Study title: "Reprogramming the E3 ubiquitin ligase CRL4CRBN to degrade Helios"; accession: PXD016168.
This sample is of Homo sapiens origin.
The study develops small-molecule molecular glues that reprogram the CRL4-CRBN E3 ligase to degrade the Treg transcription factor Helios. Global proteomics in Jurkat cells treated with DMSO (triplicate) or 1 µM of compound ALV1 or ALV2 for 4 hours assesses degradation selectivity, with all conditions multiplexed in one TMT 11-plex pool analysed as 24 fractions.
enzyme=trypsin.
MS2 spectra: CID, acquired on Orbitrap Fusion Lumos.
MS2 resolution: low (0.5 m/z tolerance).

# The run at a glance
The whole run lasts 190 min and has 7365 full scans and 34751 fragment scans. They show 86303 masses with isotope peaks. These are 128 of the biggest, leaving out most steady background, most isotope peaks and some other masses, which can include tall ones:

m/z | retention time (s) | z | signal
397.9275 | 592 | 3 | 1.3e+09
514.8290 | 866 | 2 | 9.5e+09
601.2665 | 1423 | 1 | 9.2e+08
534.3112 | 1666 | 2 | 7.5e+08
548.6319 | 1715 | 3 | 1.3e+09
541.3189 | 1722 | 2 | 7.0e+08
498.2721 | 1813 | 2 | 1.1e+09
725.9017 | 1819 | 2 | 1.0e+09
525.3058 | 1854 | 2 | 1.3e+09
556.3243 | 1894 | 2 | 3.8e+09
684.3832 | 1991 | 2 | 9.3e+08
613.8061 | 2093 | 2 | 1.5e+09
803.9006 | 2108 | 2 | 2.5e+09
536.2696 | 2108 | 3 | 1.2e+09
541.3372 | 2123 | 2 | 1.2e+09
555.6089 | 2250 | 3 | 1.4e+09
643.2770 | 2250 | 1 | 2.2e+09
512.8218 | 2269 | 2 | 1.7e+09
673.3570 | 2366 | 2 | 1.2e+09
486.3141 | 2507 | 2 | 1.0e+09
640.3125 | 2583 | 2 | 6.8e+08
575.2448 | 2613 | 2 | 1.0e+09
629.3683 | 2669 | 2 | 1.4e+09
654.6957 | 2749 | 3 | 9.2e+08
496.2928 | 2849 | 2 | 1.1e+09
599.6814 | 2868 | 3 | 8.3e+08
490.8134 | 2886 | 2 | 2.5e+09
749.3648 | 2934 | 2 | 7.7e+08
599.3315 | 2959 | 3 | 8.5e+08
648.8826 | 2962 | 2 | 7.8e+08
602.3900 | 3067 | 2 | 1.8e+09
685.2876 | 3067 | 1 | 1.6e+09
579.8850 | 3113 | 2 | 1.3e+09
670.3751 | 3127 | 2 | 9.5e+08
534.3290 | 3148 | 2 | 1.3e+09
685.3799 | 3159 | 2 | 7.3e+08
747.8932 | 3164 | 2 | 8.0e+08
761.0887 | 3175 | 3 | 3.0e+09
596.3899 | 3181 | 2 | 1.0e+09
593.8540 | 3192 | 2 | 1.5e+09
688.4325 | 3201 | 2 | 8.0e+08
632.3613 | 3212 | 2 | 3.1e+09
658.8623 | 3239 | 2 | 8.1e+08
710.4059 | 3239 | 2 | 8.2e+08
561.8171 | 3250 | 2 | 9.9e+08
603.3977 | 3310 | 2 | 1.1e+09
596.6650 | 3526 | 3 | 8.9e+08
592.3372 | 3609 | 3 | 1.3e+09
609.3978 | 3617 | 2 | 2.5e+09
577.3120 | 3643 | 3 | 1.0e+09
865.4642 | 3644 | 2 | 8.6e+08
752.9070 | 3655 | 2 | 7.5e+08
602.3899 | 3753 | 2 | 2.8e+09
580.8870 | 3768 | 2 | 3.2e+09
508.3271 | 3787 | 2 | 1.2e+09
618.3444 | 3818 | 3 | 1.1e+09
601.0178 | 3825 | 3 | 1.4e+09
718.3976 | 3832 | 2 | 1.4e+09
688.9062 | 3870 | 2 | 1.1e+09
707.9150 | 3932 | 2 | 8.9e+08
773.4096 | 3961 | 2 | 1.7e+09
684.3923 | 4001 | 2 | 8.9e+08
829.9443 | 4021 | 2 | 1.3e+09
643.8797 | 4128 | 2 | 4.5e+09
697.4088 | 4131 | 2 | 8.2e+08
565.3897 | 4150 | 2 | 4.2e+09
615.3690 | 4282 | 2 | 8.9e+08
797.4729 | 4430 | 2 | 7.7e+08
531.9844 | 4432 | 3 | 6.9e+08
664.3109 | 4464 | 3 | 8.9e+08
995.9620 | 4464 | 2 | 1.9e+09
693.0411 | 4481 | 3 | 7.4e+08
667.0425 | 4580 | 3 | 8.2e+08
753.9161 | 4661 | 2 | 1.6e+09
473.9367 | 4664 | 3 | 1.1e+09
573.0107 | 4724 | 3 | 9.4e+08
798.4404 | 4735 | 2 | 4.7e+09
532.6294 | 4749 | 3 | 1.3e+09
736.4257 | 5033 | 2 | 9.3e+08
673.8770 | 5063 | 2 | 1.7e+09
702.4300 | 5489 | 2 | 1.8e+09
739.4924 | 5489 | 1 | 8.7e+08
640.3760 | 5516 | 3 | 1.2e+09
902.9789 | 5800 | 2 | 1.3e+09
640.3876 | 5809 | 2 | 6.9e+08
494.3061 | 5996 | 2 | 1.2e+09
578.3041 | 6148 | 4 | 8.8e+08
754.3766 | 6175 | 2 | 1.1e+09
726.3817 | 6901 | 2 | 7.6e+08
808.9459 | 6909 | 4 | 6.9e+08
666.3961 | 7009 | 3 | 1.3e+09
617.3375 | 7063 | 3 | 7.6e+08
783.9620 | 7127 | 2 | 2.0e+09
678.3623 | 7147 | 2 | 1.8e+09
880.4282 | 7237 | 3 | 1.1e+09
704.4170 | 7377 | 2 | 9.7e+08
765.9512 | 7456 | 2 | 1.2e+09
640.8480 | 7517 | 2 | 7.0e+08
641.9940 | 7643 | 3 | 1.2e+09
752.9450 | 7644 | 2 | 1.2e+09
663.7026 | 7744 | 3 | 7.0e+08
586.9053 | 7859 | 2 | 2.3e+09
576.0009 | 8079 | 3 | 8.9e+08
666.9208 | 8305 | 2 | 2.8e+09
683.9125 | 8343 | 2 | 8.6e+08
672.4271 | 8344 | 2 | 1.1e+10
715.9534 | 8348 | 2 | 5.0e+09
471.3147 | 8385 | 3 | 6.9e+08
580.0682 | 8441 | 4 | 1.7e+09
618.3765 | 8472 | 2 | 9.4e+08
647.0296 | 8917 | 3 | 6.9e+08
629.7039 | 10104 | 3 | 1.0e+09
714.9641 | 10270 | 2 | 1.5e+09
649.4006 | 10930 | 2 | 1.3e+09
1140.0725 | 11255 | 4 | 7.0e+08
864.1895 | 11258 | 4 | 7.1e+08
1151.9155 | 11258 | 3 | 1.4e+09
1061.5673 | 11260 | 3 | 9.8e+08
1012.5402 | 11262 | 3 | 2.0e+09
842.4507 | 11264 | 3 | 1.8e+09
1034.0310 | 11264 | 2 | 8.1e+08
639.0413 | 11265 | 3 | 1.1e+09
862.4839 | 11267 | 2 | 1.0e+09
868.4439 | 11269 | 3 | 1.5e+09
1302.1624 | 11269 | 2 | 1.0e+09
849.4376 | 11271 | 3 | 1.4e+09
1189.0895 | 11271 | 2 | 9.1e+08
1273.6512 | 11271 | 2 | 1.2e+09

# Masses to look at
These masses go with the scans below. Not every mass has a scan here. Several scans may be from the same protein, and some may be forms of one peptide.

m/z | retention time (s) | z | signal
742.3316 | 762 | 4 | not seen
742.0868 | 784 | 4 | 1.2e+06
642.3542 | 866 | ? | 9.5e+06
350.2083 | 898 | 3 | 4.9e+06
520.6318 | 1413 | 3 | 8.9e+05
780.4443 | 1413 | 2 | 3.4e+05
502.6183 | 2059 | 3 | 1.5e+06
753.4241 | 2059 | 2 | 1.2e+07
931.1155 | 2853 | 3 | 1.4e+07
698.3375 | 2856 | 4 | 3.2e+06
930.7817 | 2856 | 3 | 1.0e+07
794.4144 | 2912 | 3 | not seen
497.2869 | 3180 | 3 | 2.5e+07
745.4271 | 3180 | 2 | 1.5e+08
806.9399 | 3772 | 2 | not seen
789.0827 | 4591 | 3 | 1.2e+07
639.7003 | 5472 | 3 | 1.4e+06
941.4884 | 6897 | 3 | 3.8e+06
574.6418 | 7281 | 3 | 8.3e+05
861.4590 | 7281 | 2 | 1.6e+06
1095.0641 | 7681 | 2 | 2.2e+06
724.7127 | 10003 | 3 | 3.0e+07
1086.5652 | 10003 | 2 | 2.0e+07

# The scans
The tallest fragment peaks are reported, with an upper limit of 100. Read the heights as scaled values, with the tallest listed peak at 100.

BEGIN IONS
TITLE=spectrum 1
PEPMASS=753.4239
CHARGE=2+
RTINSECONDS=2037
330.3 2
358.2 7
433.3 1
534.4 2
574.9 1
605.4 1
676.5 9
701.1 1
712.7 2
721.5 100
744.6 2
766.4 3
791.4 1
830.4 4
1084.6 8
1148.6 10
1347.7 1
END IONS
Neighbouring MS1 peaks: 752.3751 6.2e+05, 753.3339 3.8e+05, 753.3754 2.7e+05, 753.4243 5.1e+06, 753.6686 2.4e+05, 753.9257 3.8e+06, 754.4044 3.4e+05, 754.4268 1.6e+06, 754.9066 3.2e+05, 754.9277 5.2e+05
Possible identities:
1. [TMT6plex]-QPM[Oxidation]LDAATGK[TMT6plex]: high
From: Negative elongation factor E (NELFE, P18615)
Ions assigned:
  330.3 a1
  433.3 y2
  534.4 y3
  605.4 y4
  676.5 y5
  744.6 precursor-18(2+)
  791.4 y6
  830.4 b5
  1148.6 y9

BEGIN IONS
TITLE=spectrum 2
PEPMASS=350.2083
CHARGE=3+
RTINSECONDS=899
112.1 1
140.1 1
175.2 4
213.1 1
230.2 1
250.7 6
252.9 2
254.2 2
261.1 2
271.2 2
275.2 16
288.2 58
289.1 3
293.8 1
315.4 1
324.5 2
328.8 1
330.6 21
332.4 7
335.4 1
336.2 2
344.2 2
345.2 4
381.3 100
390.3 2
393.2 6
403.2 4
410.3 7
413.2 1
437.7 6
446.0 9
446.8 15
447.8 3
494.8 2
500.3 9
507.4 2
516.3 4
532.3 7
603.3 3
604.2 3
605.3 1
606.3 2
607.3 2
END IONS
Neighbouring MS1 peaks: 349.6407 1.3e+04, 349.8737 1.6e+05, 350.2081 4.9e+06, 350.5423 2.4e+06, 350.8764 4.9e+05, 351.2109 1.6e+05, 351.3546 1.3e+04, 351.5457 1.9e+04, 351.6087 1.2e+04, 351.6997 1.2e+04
Possible identities:
1. [TMT6plex]-VGNNFLR: fairly high
From: Integrator complex subunit 7 (INTS7, Q9NVH2)
Ions assigned:
  175.2 y1
  275.2 y4(2+)
  288.2 y2
  332.4 y5(2+)
  381.3 b5(2+)
  437.7 b6(2+)
  500.3 b3
  532.3 y4-17

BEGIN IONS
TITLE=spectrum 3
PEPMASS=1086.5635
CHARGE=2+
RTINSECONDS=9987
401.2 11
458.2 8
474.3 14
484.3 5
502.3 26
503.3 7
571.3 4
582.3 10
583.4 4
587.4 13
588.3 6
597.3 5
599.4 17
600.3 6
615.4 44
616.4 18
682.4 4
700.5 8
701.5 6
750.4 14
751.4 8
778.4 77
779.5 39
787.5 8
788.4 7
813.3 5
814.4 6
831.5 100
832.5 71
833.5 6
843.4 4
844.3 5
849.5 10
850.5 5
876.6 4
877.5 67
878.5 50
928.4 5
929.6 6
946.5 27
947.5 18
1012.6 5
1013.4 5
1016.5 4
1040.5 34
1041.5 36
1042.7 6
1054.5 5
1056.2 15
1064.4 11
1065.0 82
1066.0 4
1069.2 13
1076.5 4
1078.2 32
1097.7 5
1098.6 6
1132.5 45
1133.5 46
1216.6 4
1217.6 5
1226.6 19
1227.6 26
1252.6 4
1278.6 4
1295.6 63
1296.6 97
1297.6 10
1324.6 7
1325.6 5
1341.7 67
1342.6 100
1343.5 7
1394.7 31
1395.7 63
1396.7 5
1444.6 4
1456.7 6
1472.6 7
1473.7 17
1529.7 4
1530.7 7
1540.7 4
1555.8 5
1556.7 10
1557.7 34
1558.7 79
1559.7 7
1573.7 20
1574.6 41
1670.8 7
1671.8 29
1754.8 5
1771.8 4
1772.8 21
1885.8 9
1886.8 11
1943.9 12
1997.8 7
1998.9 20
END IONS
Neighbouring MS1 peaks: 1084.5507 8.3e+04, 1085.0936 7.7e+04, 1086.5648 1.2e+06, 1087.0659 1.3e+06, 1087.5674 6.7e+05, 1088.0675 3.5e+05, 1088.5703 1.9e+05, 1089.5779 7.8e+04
Possible identities:
1. [TMT6plex]-GNTLYVYGEDMTPTLLR: high
From: Negative elongation factor E (NELFE, P18615)
Ions assigned:
  401.2 b2 or y3
  474.3 a3
  502.3 b3 or y4
  582.3 y5-17
  583.4 y5-17+i
  587.4 a4
  597.3 b4-18
  599.4 y5
  600.3 y5+i
  615.4 b4
  616.4 b4+i
  682.4 y6-18
  700.5 y6
  750.4 a5
  778.4 b5
  779.5 b5+i
  814.4 y7-17
  831.5 y7
  849.5 a6
  877.5 b6
  929.6 y8-17
  946.5 y8
  947.5 y8+i
  1012.6 a7
  1040.5 b7
  1097.7 b8
  1132.5 y10
  1226.6 b9
  1278.6 y11-17
  1295.6 y11
  1324.6 b10-17
  1325.6 b10-17+i
  1341.7 b10
  1394.7 y12
  1444.6 a11
  1472.6 b11
  1540.7 y13-17
  1555.8 b12-18
  1556.7 b12-17
  1557.7 y13
  1573.7 b12
  1885.8 y16
  1886.8 y16+i

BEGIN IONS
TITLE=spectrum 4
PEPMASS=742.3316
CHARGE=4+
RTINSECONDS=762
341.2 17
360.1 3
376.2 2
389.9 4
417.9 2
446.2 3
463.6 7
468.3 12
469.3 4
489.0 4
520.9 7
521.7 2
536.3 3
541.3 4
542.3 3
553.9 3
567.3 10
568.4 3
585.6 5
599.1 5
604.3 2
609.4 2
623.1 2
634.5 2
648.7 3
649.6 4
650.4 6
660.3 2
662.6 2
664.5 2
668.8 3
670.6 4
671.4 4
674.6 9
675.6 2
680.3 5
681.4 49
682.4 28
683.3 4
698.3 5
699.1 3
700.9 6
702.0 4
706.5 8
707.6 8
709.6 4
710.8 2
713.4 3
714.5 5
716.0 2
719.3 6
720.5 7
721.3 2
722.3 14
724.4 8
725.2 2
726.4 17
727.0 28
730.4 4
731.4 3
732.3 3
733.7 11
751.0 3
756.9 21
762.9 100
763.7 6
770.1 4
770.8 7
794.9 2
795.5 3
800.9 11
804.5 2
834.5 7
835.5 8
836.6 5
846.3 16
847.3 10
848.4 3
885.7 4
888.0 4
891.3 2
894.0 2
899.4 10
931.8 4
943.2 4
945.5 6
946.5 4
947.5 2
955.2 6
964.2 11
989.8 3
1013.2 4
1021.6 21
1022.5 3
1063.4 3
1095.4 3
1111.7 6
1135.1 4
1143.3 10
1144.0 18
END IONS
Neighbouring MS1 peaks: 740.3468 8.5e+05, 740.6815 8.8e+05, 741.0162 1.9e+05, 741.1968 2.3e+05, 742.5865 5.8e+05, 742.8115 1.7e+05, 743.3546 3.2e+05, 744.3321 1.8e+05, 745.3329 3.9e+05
Possible identities:
1. [TMT6plex]-THVNPM[Oxidation]DEEENEVNHVN[Deamidated]GEQENR: low
2. [TMT6plex]-THVNPM[Oxidation]DEEENEVN[Deamidated]HVNGEQENR: very low
From: WD repeat-containing protein 48 (WDR48, Q8TAF3)
Ions assigned for the leading candidate:
  341.2 b4(2+)
  468.3 b2
  469.3 b2+i
  567.3 b3
  568.4 b3+i
  674.6 b15(3+)
  681.4 b4
  682.4 b4+i
  732.3 y6
  800.9 y20(3+)
  899.4 y15(2+)
  964.2 y16(2+)
  1021.6 y17(2+)
  1143.3 y19(2+)

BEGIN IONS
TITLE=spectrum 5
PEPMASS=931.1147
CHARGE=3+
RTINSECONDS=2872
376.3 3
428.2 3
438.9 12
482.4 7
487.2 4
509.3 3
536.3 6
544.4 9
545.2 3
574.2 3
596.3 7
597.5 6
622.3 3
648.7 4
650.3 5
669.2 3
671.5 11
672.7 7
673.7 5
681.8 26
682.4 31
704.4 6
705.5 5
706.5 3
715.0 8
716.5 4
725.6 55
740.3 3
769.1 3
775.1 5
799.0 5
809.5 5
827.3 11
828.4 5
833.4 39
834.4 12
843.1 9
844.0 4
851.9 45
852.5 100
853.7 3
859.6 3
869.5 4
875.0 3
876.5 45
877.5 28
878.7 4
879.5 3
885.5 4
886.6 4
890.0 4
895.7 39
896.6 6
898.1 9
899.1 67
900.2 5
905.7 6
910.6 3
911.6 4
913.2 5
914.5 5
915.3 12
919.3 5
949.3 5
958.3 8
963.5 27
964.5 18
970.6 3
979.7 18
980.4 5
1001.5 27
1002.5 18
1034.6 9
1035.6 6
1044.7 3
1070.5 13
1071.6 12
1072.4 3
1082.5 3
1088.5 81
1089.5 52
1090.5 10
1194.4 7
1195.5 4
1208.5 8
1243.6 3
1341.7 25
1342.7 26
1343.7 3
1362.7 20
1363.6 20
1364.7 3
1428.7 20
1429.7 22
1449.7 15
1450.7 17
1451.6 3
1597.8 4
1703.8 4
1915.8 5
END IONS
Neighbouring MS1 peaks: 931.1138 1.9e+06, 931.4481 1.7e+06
Possible identities:
1. [TMT6plex]-NTVC[Carbamidomethyl]EPASPGVSPAC[Carbamidomethyl]ASPENC[Carbamidomethyl]K[TMT6plex] picked at isotope +1: medium
2. [TMT6plex]-N[Deamidated]TVC[Carbamidomethyl]EPASPGVSPAC[Carbamidomethyl]ASPENC[Carbamidomethyl]K[TMT6plex]: very low
From: Tumor necrosis factor receptor superfamily member 8 (TNFRSF8, P28908)
Ions assigned for the leading candidate:
  376.3 y1
  438.9 y5(2+)
  482.4 y6(2+)
  536.3 y2
  544.4 b3
  545.2 b3+i
  650.3 y3
  671.5 b11(2+)
  681.8 y10(2+)
  704.4 b4
  715.0 b12(2+)
  725.6 y11(2+)
  775.1 y12(2+)
  799.0 b14(2+)
  833.4 b5
  834.4 b5+i
  843.1 y14-18(2+)
  851.9 y14(2+)
  876.5 y5
  877.5 y5+i
  895.7 y15(2+)
  914.5 b16(2+)
  963.5 y6
  964.5 y6+i
  979.7 y17(2+)
  1001.5 b7
  1002.5 b7+i
  1034.6 y7
  1035.6 y7+i
  1070.5 b8-18
  1088.5 b8
  1089.5 b8+i
  1208.5 b21(2+)
  1341.7 b11
  1342.7 b11+i
  1362.7 y10
  1363.6 y10+i
  1428.7 b12
  1429.7 b12+i
  1449.7 y11
  1450.7 y11+i

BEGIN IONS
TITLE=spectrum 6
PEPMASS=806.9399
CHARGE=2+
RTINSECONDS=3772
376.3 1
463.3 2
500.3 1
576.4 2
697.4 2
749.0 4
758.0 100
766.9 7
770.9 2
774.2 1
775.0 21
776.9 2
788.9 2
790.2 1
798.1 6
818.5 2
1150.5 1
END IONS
Possible identities:
1. [TMT6plex]-AAQAGS[Phospho]LEISK[TMT6plex]: fairly high
From: Centrosome-associated protein CEP250 (CEP250, Q9BV73)
Ions assigned:
  376.3 y1
  463.3 y2
  500.3 b3
  576.4 y3
  697.4 b6-98
  758.0 precursor-98(2+)
  798.1 precursor-18(2+)
  818.5 y5
  1150.5 b9

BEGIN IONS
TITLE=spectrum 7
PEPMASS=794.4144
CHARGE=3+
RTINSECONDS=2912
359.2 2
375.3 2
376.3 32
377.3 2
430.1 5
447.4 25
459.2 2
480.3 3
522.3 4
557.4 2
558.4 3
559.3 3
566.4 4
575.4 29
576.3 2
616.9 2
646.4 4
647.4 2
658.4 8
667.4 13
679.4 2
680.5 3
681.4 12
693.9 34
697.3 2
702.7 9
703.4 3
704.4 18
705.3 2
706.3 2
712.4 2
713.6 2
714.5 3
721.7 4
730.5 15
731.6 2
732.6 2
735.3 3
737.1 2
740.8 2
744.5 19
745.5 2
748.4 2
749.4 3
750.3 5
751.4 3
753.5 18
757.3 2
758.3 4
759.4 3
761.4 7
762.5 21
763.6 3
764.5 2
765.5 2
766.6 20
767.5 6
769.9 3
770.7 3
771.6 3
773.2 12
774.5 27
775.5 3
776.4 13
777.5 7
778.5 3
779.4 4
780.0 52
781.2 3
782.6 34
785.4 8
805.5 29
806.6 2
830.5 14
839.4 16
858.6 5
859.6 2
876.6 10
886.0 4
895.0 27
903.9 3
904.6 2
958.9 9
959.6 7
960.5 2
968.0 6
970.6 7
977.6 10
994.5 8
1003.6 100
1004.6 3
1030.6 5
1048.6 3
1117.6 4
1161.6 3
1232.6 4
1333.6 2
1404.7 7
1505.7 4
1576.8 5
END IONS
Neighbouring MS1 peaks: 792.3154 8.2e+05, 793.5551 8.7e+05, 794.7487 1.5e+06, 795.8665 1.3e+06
Possible identities:
1. [TMT6plex]-SLSEQPVM[Oxidation]DTATATEQAK[TMT6plex]: high
From: Negative elongation factor E (NELFE, P18615)
Ions assigned:
  376.3 y1
  377.3 y1+i
  447.4 y2
  557.4 y3-18
  558.4 y3-17
  575.4 y3
  576.3 y3+i
  616.9 b9(2+)
  646.4 b4
  647.4 b4+i
  658.4 b10-18(2+)
  667.4 b10(2+)
  693.9 b11-18(2+)
  702.7 b11(2+)
  704.4 y4
  705.3 y4+i
  744.5 b12-18(2+)
  753.5 b12(2+)
  774.5 b5
  775.5 b5+i
  780.0 b13-18(2+)
  805.5 y5
  806.6 y5+i
  830.5 b14-18(2+)
  839.4 b14(2+)
  858.6 y6-18
  859.6 y6-18+i
  876.6 y6
  895.0 b15-18(2+)
  958.9 b16-18(2+)
  970.6 b7
  977.6 y7
  1003.6 b17(2+)
  1030.6 y8-18
  1048.6 y8
  1117.6 b8
  1232.6 b9
  1333.6 b10
  1404.7 b11
  1505.7 b12
  1576.8 b13

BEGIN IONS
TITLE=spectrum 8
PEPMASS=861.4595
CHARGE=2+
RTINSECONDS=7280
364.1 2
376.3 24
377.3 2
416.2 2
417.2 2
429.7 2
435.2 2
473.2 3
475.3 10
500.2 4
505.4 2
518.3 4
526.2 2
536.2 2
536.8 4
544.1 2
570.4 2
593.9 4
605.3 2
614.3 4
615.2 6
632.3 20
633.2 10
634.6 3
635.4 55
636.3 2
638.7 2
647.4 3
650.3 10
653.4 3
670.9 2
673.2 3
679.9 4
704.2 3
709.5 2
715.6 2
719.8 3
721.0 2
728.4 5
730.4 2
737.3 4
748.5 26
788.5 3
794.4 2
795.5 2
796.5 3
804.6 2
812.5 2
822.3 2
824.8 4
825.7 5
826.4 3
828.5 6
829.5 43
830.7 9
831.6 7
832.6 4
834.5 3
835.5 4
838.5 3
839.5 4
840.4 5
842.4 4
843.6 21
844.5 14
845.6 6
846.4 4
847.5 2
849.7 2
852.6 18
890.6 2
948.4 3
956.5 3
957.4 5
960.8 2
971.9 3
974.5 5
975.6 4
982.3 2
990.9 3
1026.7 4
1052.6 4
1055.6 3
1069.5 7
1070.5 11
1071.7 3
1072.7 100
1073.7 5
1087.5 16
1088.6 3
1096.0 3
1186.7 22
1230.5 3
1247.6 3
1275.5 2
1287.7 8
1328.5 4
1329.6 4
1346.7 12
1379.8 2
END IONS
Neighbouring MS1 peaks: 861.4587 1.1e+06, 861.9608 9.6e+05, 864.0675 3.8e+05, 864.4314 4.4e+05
Possible identities:
1. TFDATNPLNLC[Carbamidomethyl]VK[TMT6plex]: high
From: Serine/threonine-protein kinase Nek9 (NEK9, Q8TD19)
Ions assigned:
  364.1 b3
  376.3 y1
  377.3 y1+i
  417.2 b4-18
  435.2 b4
  475.3 y2
  518.3 b5-18
  536.2 b5
  632.3 b6-18
  635.4 y3
  636.3 y3+i
  650.3 b6
  748.5 y4
  842.4 b8-18
  852.6 precursor-18(2+)
  956.5 b9-18
  957.4 b9-17
  974.5 b9
  1055.6 y7-17
  1069.5 b10-18
  1070.5 b10-17
  1071.7 b10-17+i
  1072.7 y7
  1073.7 y7+i
  1087.5 b10
  1088.6 b10+i
  1186.7 y8
  1230.5 b11-17
  1247.6 b11
  1287.7 y9
  1329.6 b12-17
  1346.7 b12

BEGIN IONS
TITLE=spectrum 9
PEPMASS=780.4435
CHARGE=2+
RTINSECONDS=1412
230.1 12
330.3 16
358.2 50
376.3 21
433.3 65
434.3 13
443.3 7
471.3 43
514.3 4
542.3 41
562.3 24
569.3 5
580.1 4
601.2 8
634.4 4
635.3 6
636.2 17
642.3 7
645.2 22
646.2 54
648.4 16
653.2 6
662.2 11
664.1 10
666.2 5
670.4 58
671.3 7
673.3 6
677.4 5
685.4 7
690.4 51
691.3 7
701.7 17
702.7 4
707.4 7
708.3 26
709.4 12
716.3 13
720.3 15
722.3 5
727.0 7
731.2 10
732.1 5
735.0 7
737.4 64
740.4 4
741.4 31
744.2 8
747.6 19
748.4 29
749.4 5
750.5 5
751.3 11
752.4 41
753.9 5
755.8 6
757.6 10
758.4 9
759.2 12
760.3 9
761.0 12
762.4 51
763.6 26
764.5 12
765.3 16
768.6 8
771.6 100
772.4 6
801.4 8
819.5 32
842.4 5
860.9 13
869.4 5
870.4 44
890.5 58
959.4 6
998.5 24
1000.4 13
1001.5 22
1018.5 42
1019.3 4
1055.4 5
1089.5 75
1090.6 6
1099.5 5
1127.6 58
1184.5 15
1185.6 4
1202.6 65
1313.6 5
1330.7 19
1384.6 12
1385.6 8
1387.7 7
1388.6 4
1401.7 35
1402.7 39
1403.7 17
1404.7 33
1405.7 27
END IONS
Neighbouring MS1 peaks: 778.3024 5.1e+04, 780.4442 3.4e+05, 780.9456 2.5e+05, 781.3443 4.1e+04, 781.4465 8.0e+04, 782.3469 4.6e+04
Possible identities:
1. [TMT6plex]-QLAQAEQEGK[TMT6plex]: high
From: Centrosome-associated protein CEP250 (CEP250, Q9BV73)
Ions assigned:
  330.3 a1
  358.2 b1
  376.3 y1
  433.3 y2
  434.3 y2+i
  443.3 a2
  471.3 b2
  514.3 a3
  542.3 b3
  562.3 y3
  642.3 a4
  670.4 b4
  671.3 b4+i
  673.3 y4-17
  690.4 y4
  691.3 y4+i
  741.4 b5
  771.6 precursor-18(2+)
  801.4 y5-18
  819.5 y5
  870.4 b6
  890.5 y6
  998.5 b7
  1000.4 y7-18
  1001.5 y7-17
  1018.5 y7
  1019.3 y7+i
  1089.5 y8
  1090.6 y8+i
  1127.6 b8
  1184.5 b9
  1202.6 y9

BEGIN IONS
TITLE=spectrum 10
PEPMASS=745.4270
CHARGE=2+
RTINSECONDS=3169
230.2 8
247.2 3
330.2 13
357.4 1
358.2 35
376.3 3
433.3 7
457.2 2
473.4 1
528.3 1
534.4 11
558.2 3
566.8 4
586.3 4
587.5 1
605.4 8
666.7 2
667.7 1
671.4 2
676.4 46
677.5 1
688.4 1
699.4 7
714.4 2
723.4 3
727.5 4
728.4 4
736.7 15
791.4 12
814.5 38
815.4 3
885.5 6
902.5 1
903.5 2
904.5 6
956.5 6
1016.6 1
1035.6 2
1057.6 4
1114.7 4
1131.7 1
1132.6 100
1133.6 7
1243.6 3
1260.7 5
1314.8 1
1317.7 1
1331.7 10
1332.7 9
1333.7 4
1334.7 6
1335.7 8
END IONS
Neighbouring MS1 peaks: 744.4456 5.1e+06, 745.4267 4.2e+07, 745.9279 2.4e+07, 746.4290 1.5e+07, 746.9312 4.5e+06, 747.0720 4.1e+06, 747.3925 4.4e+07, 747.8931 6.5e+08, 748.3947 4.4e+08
Against scan 1, this peptide measures about 15.99 Da lighter. Shared peaks include scan 1's y2, y3, y4, y5 and y6. Moved by the same mass: that scan's b5 to 814.5, y9 to 1132.6.
Possible identities:
1. [TMT6plex]-QPMLDAATGK[TMT6plex]: high
From: Negative elongation factor E (NELFE, P18615)
Ions assigned:
  330.2 a1
  358.2 b1
  376.3 y1
  433.3 y2
  534.4 y3
  566.8 y9(2+)
  586.3 b3
  605.4 y4
  676.4 y5
  677.5 y5+i
  699.4 b4
  736.7 precursor-18(2+)
  791.4 y6
  814.5 b5
  815.4 b5+i
  885.5 b6
  904.5 y7
  956.5 b7
  1035.6 y8
  1057.6 b8
  1132.6 y9
  1133.6 y9+i

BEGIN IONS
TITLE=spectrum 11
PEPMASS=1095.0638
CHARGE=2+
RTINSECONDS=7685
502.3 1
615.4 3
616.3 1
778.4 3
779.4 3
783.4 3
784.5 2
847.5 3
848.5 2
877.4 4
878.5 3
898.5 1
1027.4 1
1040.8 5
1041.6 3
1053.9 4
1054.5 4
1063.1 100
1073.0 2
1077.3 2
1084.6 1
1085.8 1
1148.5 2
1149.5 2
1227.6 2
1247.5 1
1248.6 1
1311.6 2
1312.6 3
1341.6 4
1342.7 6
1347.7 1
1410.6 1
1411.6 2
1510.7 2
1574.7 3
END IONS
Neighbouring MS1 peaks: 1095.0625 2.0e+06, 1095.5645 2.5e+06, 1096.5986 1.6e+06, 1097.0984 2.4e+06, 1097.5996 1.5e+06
Possible identities:
1. [TMT6plex]-GNTLYVYGEDM[Oxidation]TPTLLR picked at isotope +1: fairly high
From: Negative elongation factor E (NELFE, P18615)
Ions assigned:
  615.4 b4
  616.3 b4+i
  778.4 b5
  847.5 y7
  877.4 b6
  1341.6 b10

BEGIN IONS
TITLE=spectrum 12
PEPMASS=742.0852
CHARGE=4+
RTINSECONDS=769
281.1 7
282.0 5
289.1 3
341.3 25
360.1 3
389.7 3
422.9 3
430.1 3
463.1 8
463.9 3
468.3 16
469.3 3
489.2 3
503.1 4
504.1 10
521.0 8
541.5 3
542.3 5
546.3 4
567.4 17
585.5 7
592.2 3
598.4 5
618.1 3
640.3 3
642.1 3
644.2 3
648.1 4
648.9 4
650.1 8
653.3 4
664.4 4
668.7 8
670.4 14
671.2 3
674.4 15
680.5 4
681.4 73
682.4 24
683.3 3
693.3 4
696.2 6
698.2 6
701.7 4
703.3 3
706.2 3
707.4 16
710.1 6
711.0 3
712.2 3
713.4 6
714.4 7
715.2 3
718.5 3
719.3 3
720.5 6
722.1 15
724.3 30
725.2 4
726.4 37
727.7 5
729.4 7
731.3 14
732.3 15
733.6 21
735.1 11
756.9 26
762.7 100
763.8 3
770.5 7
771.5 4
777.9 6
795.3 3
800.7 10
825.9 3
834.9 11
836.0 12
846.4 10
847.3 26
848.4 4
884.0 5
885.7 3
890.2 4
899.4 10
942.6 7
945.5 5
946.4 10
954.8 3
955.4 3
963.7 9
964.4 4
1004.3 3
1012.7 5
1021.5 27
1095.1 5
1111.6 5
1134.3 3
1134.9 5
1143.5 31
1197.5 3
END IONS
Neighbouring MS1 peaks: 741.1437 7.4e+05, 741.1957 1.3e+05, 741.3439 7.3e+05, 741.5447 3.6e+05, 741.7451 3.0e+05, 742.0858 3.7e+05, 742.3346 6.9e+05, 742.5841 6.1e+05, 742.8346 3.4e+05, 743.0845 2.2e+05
Possible identities:
1. [TMT6plex]-THVNPM[Oxidation]DEEENEVNHVNGEQENR: high
From: WD repeat-containing protein 48 (WDR48, Q8TAF3)
Ions assigned:
  289.1 y2
  341.3 b4(2+)
  468.3 b2
  469.3 b2+i
  521.0 b7(2+)
  546.3 y4
  567.4 b3
  664.4 b4-17
  674.4 b15(3+)
  681.4 b4
  682.4 b4+i
  707.4 b16(3+)
  732.3 y6
  800.7 y20(3+)
  836.0 b12(2+)
  846.4 y7
  945.5 y8
  963.7 y16(2+)

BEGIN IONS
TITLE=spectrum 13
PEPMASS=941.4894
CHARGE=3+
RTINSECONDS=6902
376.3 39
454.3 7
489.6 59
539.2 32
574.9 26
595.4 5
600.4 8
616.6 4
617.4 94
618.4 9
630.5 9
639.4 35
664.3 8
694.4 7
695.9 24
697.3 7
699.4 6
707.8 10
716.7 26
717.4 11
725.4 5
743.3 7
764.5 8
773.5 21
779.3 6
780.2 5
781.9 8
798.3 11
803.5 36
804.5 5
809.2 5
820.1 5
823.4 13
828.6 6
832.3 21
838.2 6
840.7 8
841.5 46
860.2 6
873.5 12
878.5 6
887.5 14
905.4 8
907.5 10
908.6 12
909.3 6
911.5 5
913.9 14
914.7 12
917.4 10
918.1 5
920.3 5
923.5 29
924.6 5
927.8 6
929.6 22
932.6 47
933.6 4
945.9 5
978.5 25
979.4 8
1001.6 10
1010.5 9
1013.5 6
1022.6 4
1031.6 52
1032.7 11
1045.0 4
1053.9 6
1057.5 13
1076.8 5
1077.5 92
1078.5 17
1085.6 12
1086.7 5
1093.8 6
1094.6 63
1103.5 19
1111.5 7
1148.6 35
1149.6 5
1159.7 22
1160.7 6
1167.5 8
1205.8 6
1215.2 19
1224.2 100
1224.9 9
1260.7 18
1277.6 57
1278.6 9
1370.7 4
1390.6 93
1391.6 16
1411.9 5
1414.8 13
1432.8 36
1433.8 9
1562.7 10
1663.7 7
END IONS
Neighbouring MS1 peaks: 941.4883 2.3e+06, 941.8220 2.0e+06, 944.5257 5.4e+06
Possible identities:
1. [TMT6plex]-M[Oxidation]ESADQAVAELN[Deamidated]GTQVESVQLK[TMT6plex]: fairly high
From: Negative elongation factor E (NELFE, P18615)
Ions assigned:
  376.3 y1
  489.6 y2
  574.9 b9(2+)
  600.4 y3-17
  617.4 y3
  618.4 y3+i
  639.4 b10(2+)
  664.3 b4
  695.9 b11(2+)
  717.4 y11(2+)
  764.5 y12-18(2+)
  773.5 y12(2+)
  779.3 b5
  781.9 b13(2+)
  803.5 y5
  804.5 y5+i
  823.4 b14-18(2+)
  832.3 b14(2+)
  838.2 y13(2+)
  873.5 y14(2+)
  887.5 b15-18(2+)
  907.5 b6
  923.5 y15(2+)
  932.6 y6
  933.6 y6+i
  945.9 b16(2+)
  978.5 b7
  979.4 b7+i
  1001.6 b17-18(2+)
  1010.5 b17(2+)
  1022.6 y17(2+)
  1031.6 y7
  1032.7 y7+i
  1045.0 b18-18(2+)
  1053.9 b18(2+)
  1077.5 b8
  1078.5 b8+i
  1094.6 b19-18(2+)
  1103.5 b19(2+)
  1148.6 b9
  1149.6 b9+i
  1159.7 y8
  1160.7 y8+i
  1167.5 b20(2+)
  1260.7 y9
  1277.6 b10
  1278.6 b10+i
  1390.6 b11
  1391.6 b11+i
  1414.8 y11-18
  1432.8 y11
  1433.8 y11+i
  1562.7 b13
  1663.7 b14

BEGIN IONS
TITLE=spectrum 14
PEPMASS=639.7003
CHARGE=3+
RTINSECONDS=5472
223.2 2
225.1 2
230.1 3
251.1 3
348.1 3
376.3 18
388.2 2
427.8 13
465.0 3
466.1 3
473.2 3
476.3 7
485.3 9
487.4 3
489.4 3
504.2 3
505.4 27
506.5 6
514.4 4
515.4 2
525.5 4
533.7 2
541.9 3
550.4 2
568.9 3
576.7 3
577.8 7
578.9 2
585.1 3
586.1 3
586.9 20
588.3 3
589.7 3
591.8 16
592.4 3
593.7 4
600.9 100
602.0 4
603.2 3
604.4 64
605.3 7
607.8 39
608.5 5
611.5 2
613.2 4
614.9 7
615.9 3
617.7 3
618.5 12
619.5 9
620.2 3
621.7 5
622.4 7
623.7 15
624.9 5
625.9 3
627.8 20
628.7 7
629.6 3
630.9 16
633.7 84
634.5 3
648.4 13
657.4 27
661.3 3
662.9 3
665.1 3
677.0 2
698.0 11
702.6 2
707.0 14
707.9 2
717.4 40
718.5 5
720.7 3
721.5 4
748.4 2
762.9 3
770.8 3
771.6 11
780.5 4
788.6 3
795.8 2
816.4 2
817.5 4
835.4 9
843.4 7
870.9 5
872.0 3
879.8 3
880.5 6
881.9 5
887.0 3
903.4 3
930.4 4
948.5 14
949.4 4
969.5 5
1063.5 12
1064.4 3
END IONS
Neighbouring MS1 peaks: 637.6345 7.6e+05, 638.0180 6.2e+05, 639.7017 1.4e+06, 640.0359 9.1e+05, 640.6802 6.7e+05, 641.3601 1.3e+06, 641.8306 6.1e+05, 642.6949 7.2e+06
Possible identities:
1. [TMT6plex]-QGVFSSLN[Deamidated]HIVEK[TMT6plex]: high
From: Integrator complex subunit 3 (INTS3, Q68E01)
Ions assigned:
  376.3 y1
  427.8 y5(2+)
  485.3 y6(2+)
  505.4 y2
  506.5 y2+i
  514.4 b3
  591.8 b9-18(2+)
  600.9 b9(2+)
  604.4 y3
  605.3 y3+i
  633.7 precursor-18(3+)
  648.4 b10-18(2+)
  657.4 b10(2+)
  661.3 b4
  698.0 b11-18(2+)
  707.0 b11(2+)
  717.4 y4
  718.5 y4+i
  748.4 b5
  771.6 b12(2+) or y12-18(2+)
  835.4 b6
  948.5 b7
  949.4 b7+i
  969.5 y6
  1063.5 b8
  1064.4 b8+i

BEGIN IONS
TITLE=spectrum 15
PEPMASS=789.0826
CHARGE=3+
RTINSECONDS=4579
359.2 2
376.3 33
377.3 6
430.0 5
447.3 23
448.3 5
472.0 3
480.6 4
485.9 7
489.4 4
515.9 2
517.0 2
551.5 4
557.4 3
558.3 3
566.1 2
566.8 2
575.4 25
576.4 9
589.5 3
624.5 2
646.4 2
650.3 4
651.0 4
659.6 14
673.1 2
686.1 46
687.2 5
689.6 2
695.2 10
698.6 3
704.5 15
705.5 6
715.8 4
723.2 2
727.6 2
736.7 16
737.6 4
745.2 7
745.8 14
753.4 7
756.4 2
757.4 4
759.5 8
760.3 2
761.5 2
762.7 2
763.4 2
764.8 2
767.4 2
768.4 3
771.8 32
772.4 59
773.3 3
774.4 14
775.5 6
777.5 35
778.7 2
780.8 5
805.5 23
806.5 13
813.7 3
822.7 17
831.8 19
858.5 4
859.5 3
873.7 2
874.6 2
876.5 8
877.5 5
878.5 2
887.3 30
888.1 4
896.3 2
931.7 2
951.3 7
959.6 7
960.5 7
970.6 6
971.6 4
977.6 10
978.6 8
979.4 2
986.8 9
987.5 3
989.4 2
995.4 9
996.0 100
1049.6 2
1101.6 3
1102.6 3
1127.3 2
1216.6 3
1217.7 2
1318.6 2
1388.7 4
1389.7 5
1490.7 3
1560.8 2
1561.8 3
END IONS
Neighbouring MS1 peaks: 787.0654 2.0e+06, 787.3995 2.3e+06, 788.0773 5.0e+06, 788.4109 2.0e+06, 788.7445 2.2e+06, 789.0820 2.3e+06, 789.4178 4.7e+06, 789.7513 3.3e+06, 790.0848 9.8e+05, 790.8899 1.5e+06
Relative to scan 7, the neutral mass is about 16.00 Da lighter. Recurring here: scan 7's b7, y1, y2, y3, y4, y5, y6 and y7. Moved by the same mass, divided by the ion's charge: scan 7's b8 to 1101.6, b9 to 1216.6, b10(2+) to 659.6, b11 to 1388.7, b11(2+) to 695.2.
Possible identities:
1. [TMT6plex]-SLSEQPVMDTATATEQAK[TMT6plex]: high
From: Negative elongation factor E (NELFE, P18615)
Ions assigned:
  376.3 y1
  377.3 y1+i
  447.3 y2
  448.3 y2+i
  557.4 y3-18
  558.3 y3-17
  575.4 y3
  576.4 y3+i
  646.4 b4
  659.6 b10(2+)
  686.1 b11-18(2+)
  695.2 b11(2+)
  698.6 y11(2+)
  704.5 y4
  705.5 y4+i
  745.8 b12(2+)
  757.4 b5-17
  771.8 b13-18(2+)
  774.4 b5
  775.5 b5+i
  805.5 y5
  806.5 y5+i
  831.8 b14(2+)
  858.5 y6-18
  876.5 y6
  877.5 y6+i
  970.6 b7
  971.6 b7+i
  977.6 y7
  978.6 y7+i
  986.8 b17-18(2+)
  995.4 b17(2+)
  1101.6 b8
  1216.6 b9
  1217.7 b9+i
  1388.7 b11
  1560.8 b13

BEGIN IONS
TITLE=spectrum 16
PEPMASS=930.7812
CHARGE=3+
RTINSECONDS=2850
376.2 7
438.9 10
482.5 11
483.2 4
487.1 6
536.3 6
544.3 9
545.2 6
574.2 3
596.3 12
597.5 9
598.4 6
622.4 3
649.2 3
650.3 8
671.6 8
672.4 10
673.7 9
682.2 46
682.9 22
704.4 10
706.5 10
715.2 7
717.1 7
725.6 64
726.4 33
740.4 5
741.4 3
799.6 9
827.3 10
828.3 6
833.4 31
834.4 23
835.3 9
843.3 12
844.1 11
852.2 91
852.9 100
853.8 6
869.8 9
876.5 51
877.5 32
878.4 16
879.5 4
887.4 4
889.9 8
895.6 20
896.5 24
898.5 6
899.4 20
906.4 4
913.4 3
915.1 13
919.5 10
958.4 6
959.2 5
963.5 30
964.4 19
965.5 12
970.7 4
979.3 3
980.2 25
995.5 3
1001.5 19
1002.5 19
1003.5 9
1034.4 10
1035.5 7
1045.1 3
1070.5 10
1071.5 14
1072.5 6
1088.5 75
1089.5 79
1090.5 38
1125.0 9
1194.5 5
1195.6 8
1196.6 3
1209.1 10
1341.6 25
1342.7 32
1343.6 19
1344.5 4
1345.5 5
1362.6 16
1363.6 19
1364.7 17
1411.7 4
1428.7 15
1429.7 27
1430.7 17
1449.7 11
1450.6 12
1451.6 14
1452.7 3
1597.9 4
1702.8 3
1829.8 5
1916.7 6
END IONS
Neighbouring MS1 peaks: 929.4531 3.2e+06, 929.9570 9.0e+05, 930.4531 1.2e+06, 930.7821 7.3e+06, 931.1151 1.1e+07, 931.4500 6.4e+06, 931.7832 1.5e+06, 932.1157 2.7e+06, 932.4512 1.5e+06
Possible identities:
1. [TMT6plex]-NTVC[Carbamidomethyl]EPASPGVSPAC[Carbamidomethyl]ASPENC[Carbamidomethyl]K[TMT6plex]: high
From: Tumor necrosis factor receptor superfamily member 8 (TNFRSF8, P28908)
Ions assigned:
  376.2 y1
  438.9 y5(2+)
  482.5 y6(2+)
  536.3 y2
  544.3 b3
  650.3 y3
  671.6 b11(2+)
  682.2 y10(2+)
  704.4 b4
  725.6 y11(2+)
  833.4 b5
  852.2 y14(2+)
  876.5 y5
  877.5 y5+i
  895.6 y15(2+)
  913.4 b6-17
  963.5 y6
  964.4 y6+i
  1001.5 b7
  1070.5 b8-18
  1088.5 b8
  1194.5 y8
  1341.6 b11
  1345.5 y10-17
  1362.6 y10
  1411.7 b12-17
  1428.7 b12
  1449.7 y11
  1702.8 y14

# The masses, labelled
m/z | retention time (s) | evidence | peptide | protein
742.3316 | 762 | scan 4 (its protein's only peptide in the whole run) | [TMT6plex]-THVNPM[Oxidation]DEEENEVNHVN[Deamidated]GEQENR (site uncertain) | WDR48 (rests on one peptide)
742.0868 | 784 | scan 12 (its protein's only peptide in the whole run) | [TMT6plex]-THVNPM[Oxidation]DEEENEVNHVNGEQENR | WDR48 (rests on one peptide)
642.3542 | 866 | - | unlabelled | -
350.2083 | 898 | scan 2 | [TMT6plex]-VGNNFLR | INTS7
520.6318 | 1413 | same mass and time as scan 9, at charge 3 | [TMT6plex]-QLAQAEQEGK[TMT6plex] | CEP250
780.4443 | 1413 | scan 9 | [TMT6plex]-QLAQAEQEGK[TMT6plex] | CEP250
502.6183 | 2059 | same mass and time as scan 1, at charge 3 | [TMT6plex]-QPM[Oxidation]LDAATGK[TMT6plex] | NELFE
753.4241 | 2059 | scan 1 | [TMT6plex]-QPM[Oxidation]LDAATGK[TMT6plex] | NELFE
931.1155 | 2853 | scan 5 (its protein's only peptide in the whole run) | [TMT6plex]-NTVC[Carbamidomethyl]EPASPGVSPAC[Carbamidomethyl]ASPENC[Carbamidomethyl]K[TMT6plex] picked at isotope +1 (uncertain) | TNFRSF8 (rests on one peptide)
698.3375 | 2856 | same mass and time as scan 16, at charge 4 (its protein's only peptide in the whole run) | [TMT6plex]-NTVC[Carbamidomethyl]EPASPGVSPAC[Carbamidomethyl]ASPENC[Carbamidomethyl]K[TMT6plex] | TNFRSF8 (rests on one peptide)
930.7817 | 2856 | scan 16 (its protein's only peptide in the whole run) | [TMT6plex]-NTVC[Carbamidomethyl]EPASPGVSPAC[Carbamidomethyl]ASPENC[Carbamidomethyl]K[TMT6plex] | TNFRSF8 (rests on one peptide)
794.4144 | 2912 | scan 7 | [TMT6plex]-SLSEQPVM[Oxidation]DTATATEQAK[TMT6plex] | NELFE
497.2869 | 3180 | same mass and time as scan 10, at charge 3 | [TMT6plex]-QPMLDAATGK[TMT6plex] | NELFE
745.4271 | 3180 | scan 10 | [TMT6plex]-QPMLDAATGK[TMT6plex] | NELFE
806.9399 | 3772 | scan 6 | [TMT6plex]-AAQAGS[Phospho]LEISK[TMT6plex] | CEP250
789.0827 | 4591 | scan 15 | [TMT6plex]-SLSEQPVMDTATATEQAK[TMT6plex] | NELFE
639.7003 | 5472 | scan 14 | [TMT6plex]-QGVFSSLN[Deamidated]HIVEK[TMT6plex] | INTS3
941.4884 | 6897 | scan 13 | [TMT6plex]-M[Oxidation]ESADQAVAELN[Deamidated]GTQVESVQLK[TMT6plex] | NELFE
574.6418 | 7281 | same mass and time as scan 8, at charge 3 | TFDATNPLNLC[Carbamidomethyl]VK[TMT6plex] | NEK9
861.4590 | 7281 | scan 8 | TFDATNPLNLC[Carbamidomethyl]VK[TMT6plex] | NEK9
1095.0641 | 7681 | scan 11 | [TMT6plex]-GNTLYVYGEDM[Oxidation]TPTLLR picked at isotope +1 | NELFE
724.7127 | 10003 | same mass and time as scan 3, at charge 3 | [TMT6plex]-GNTLYVYGEDMTPTLLR | NELFE
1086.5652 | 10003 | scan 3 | [TMT6plex]-GNTLYVYGEDMTPTLLR | NELFE

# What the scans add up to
- Scans 1, 3, 7, 10, 11, 13 and 15: 4 peptides of Negative elongation factor E (NELFE, P18615). These scans cover residues 49-66, 261-277, 305-326 and 333-342 of its 380 residues.
- Scans 6 and 9: 2 peptides of Centrosome-associated protein CEP250 (CEP250, Q9BV73). These scans cover residues 832-841 and 2317-2327 of its 2442 residues.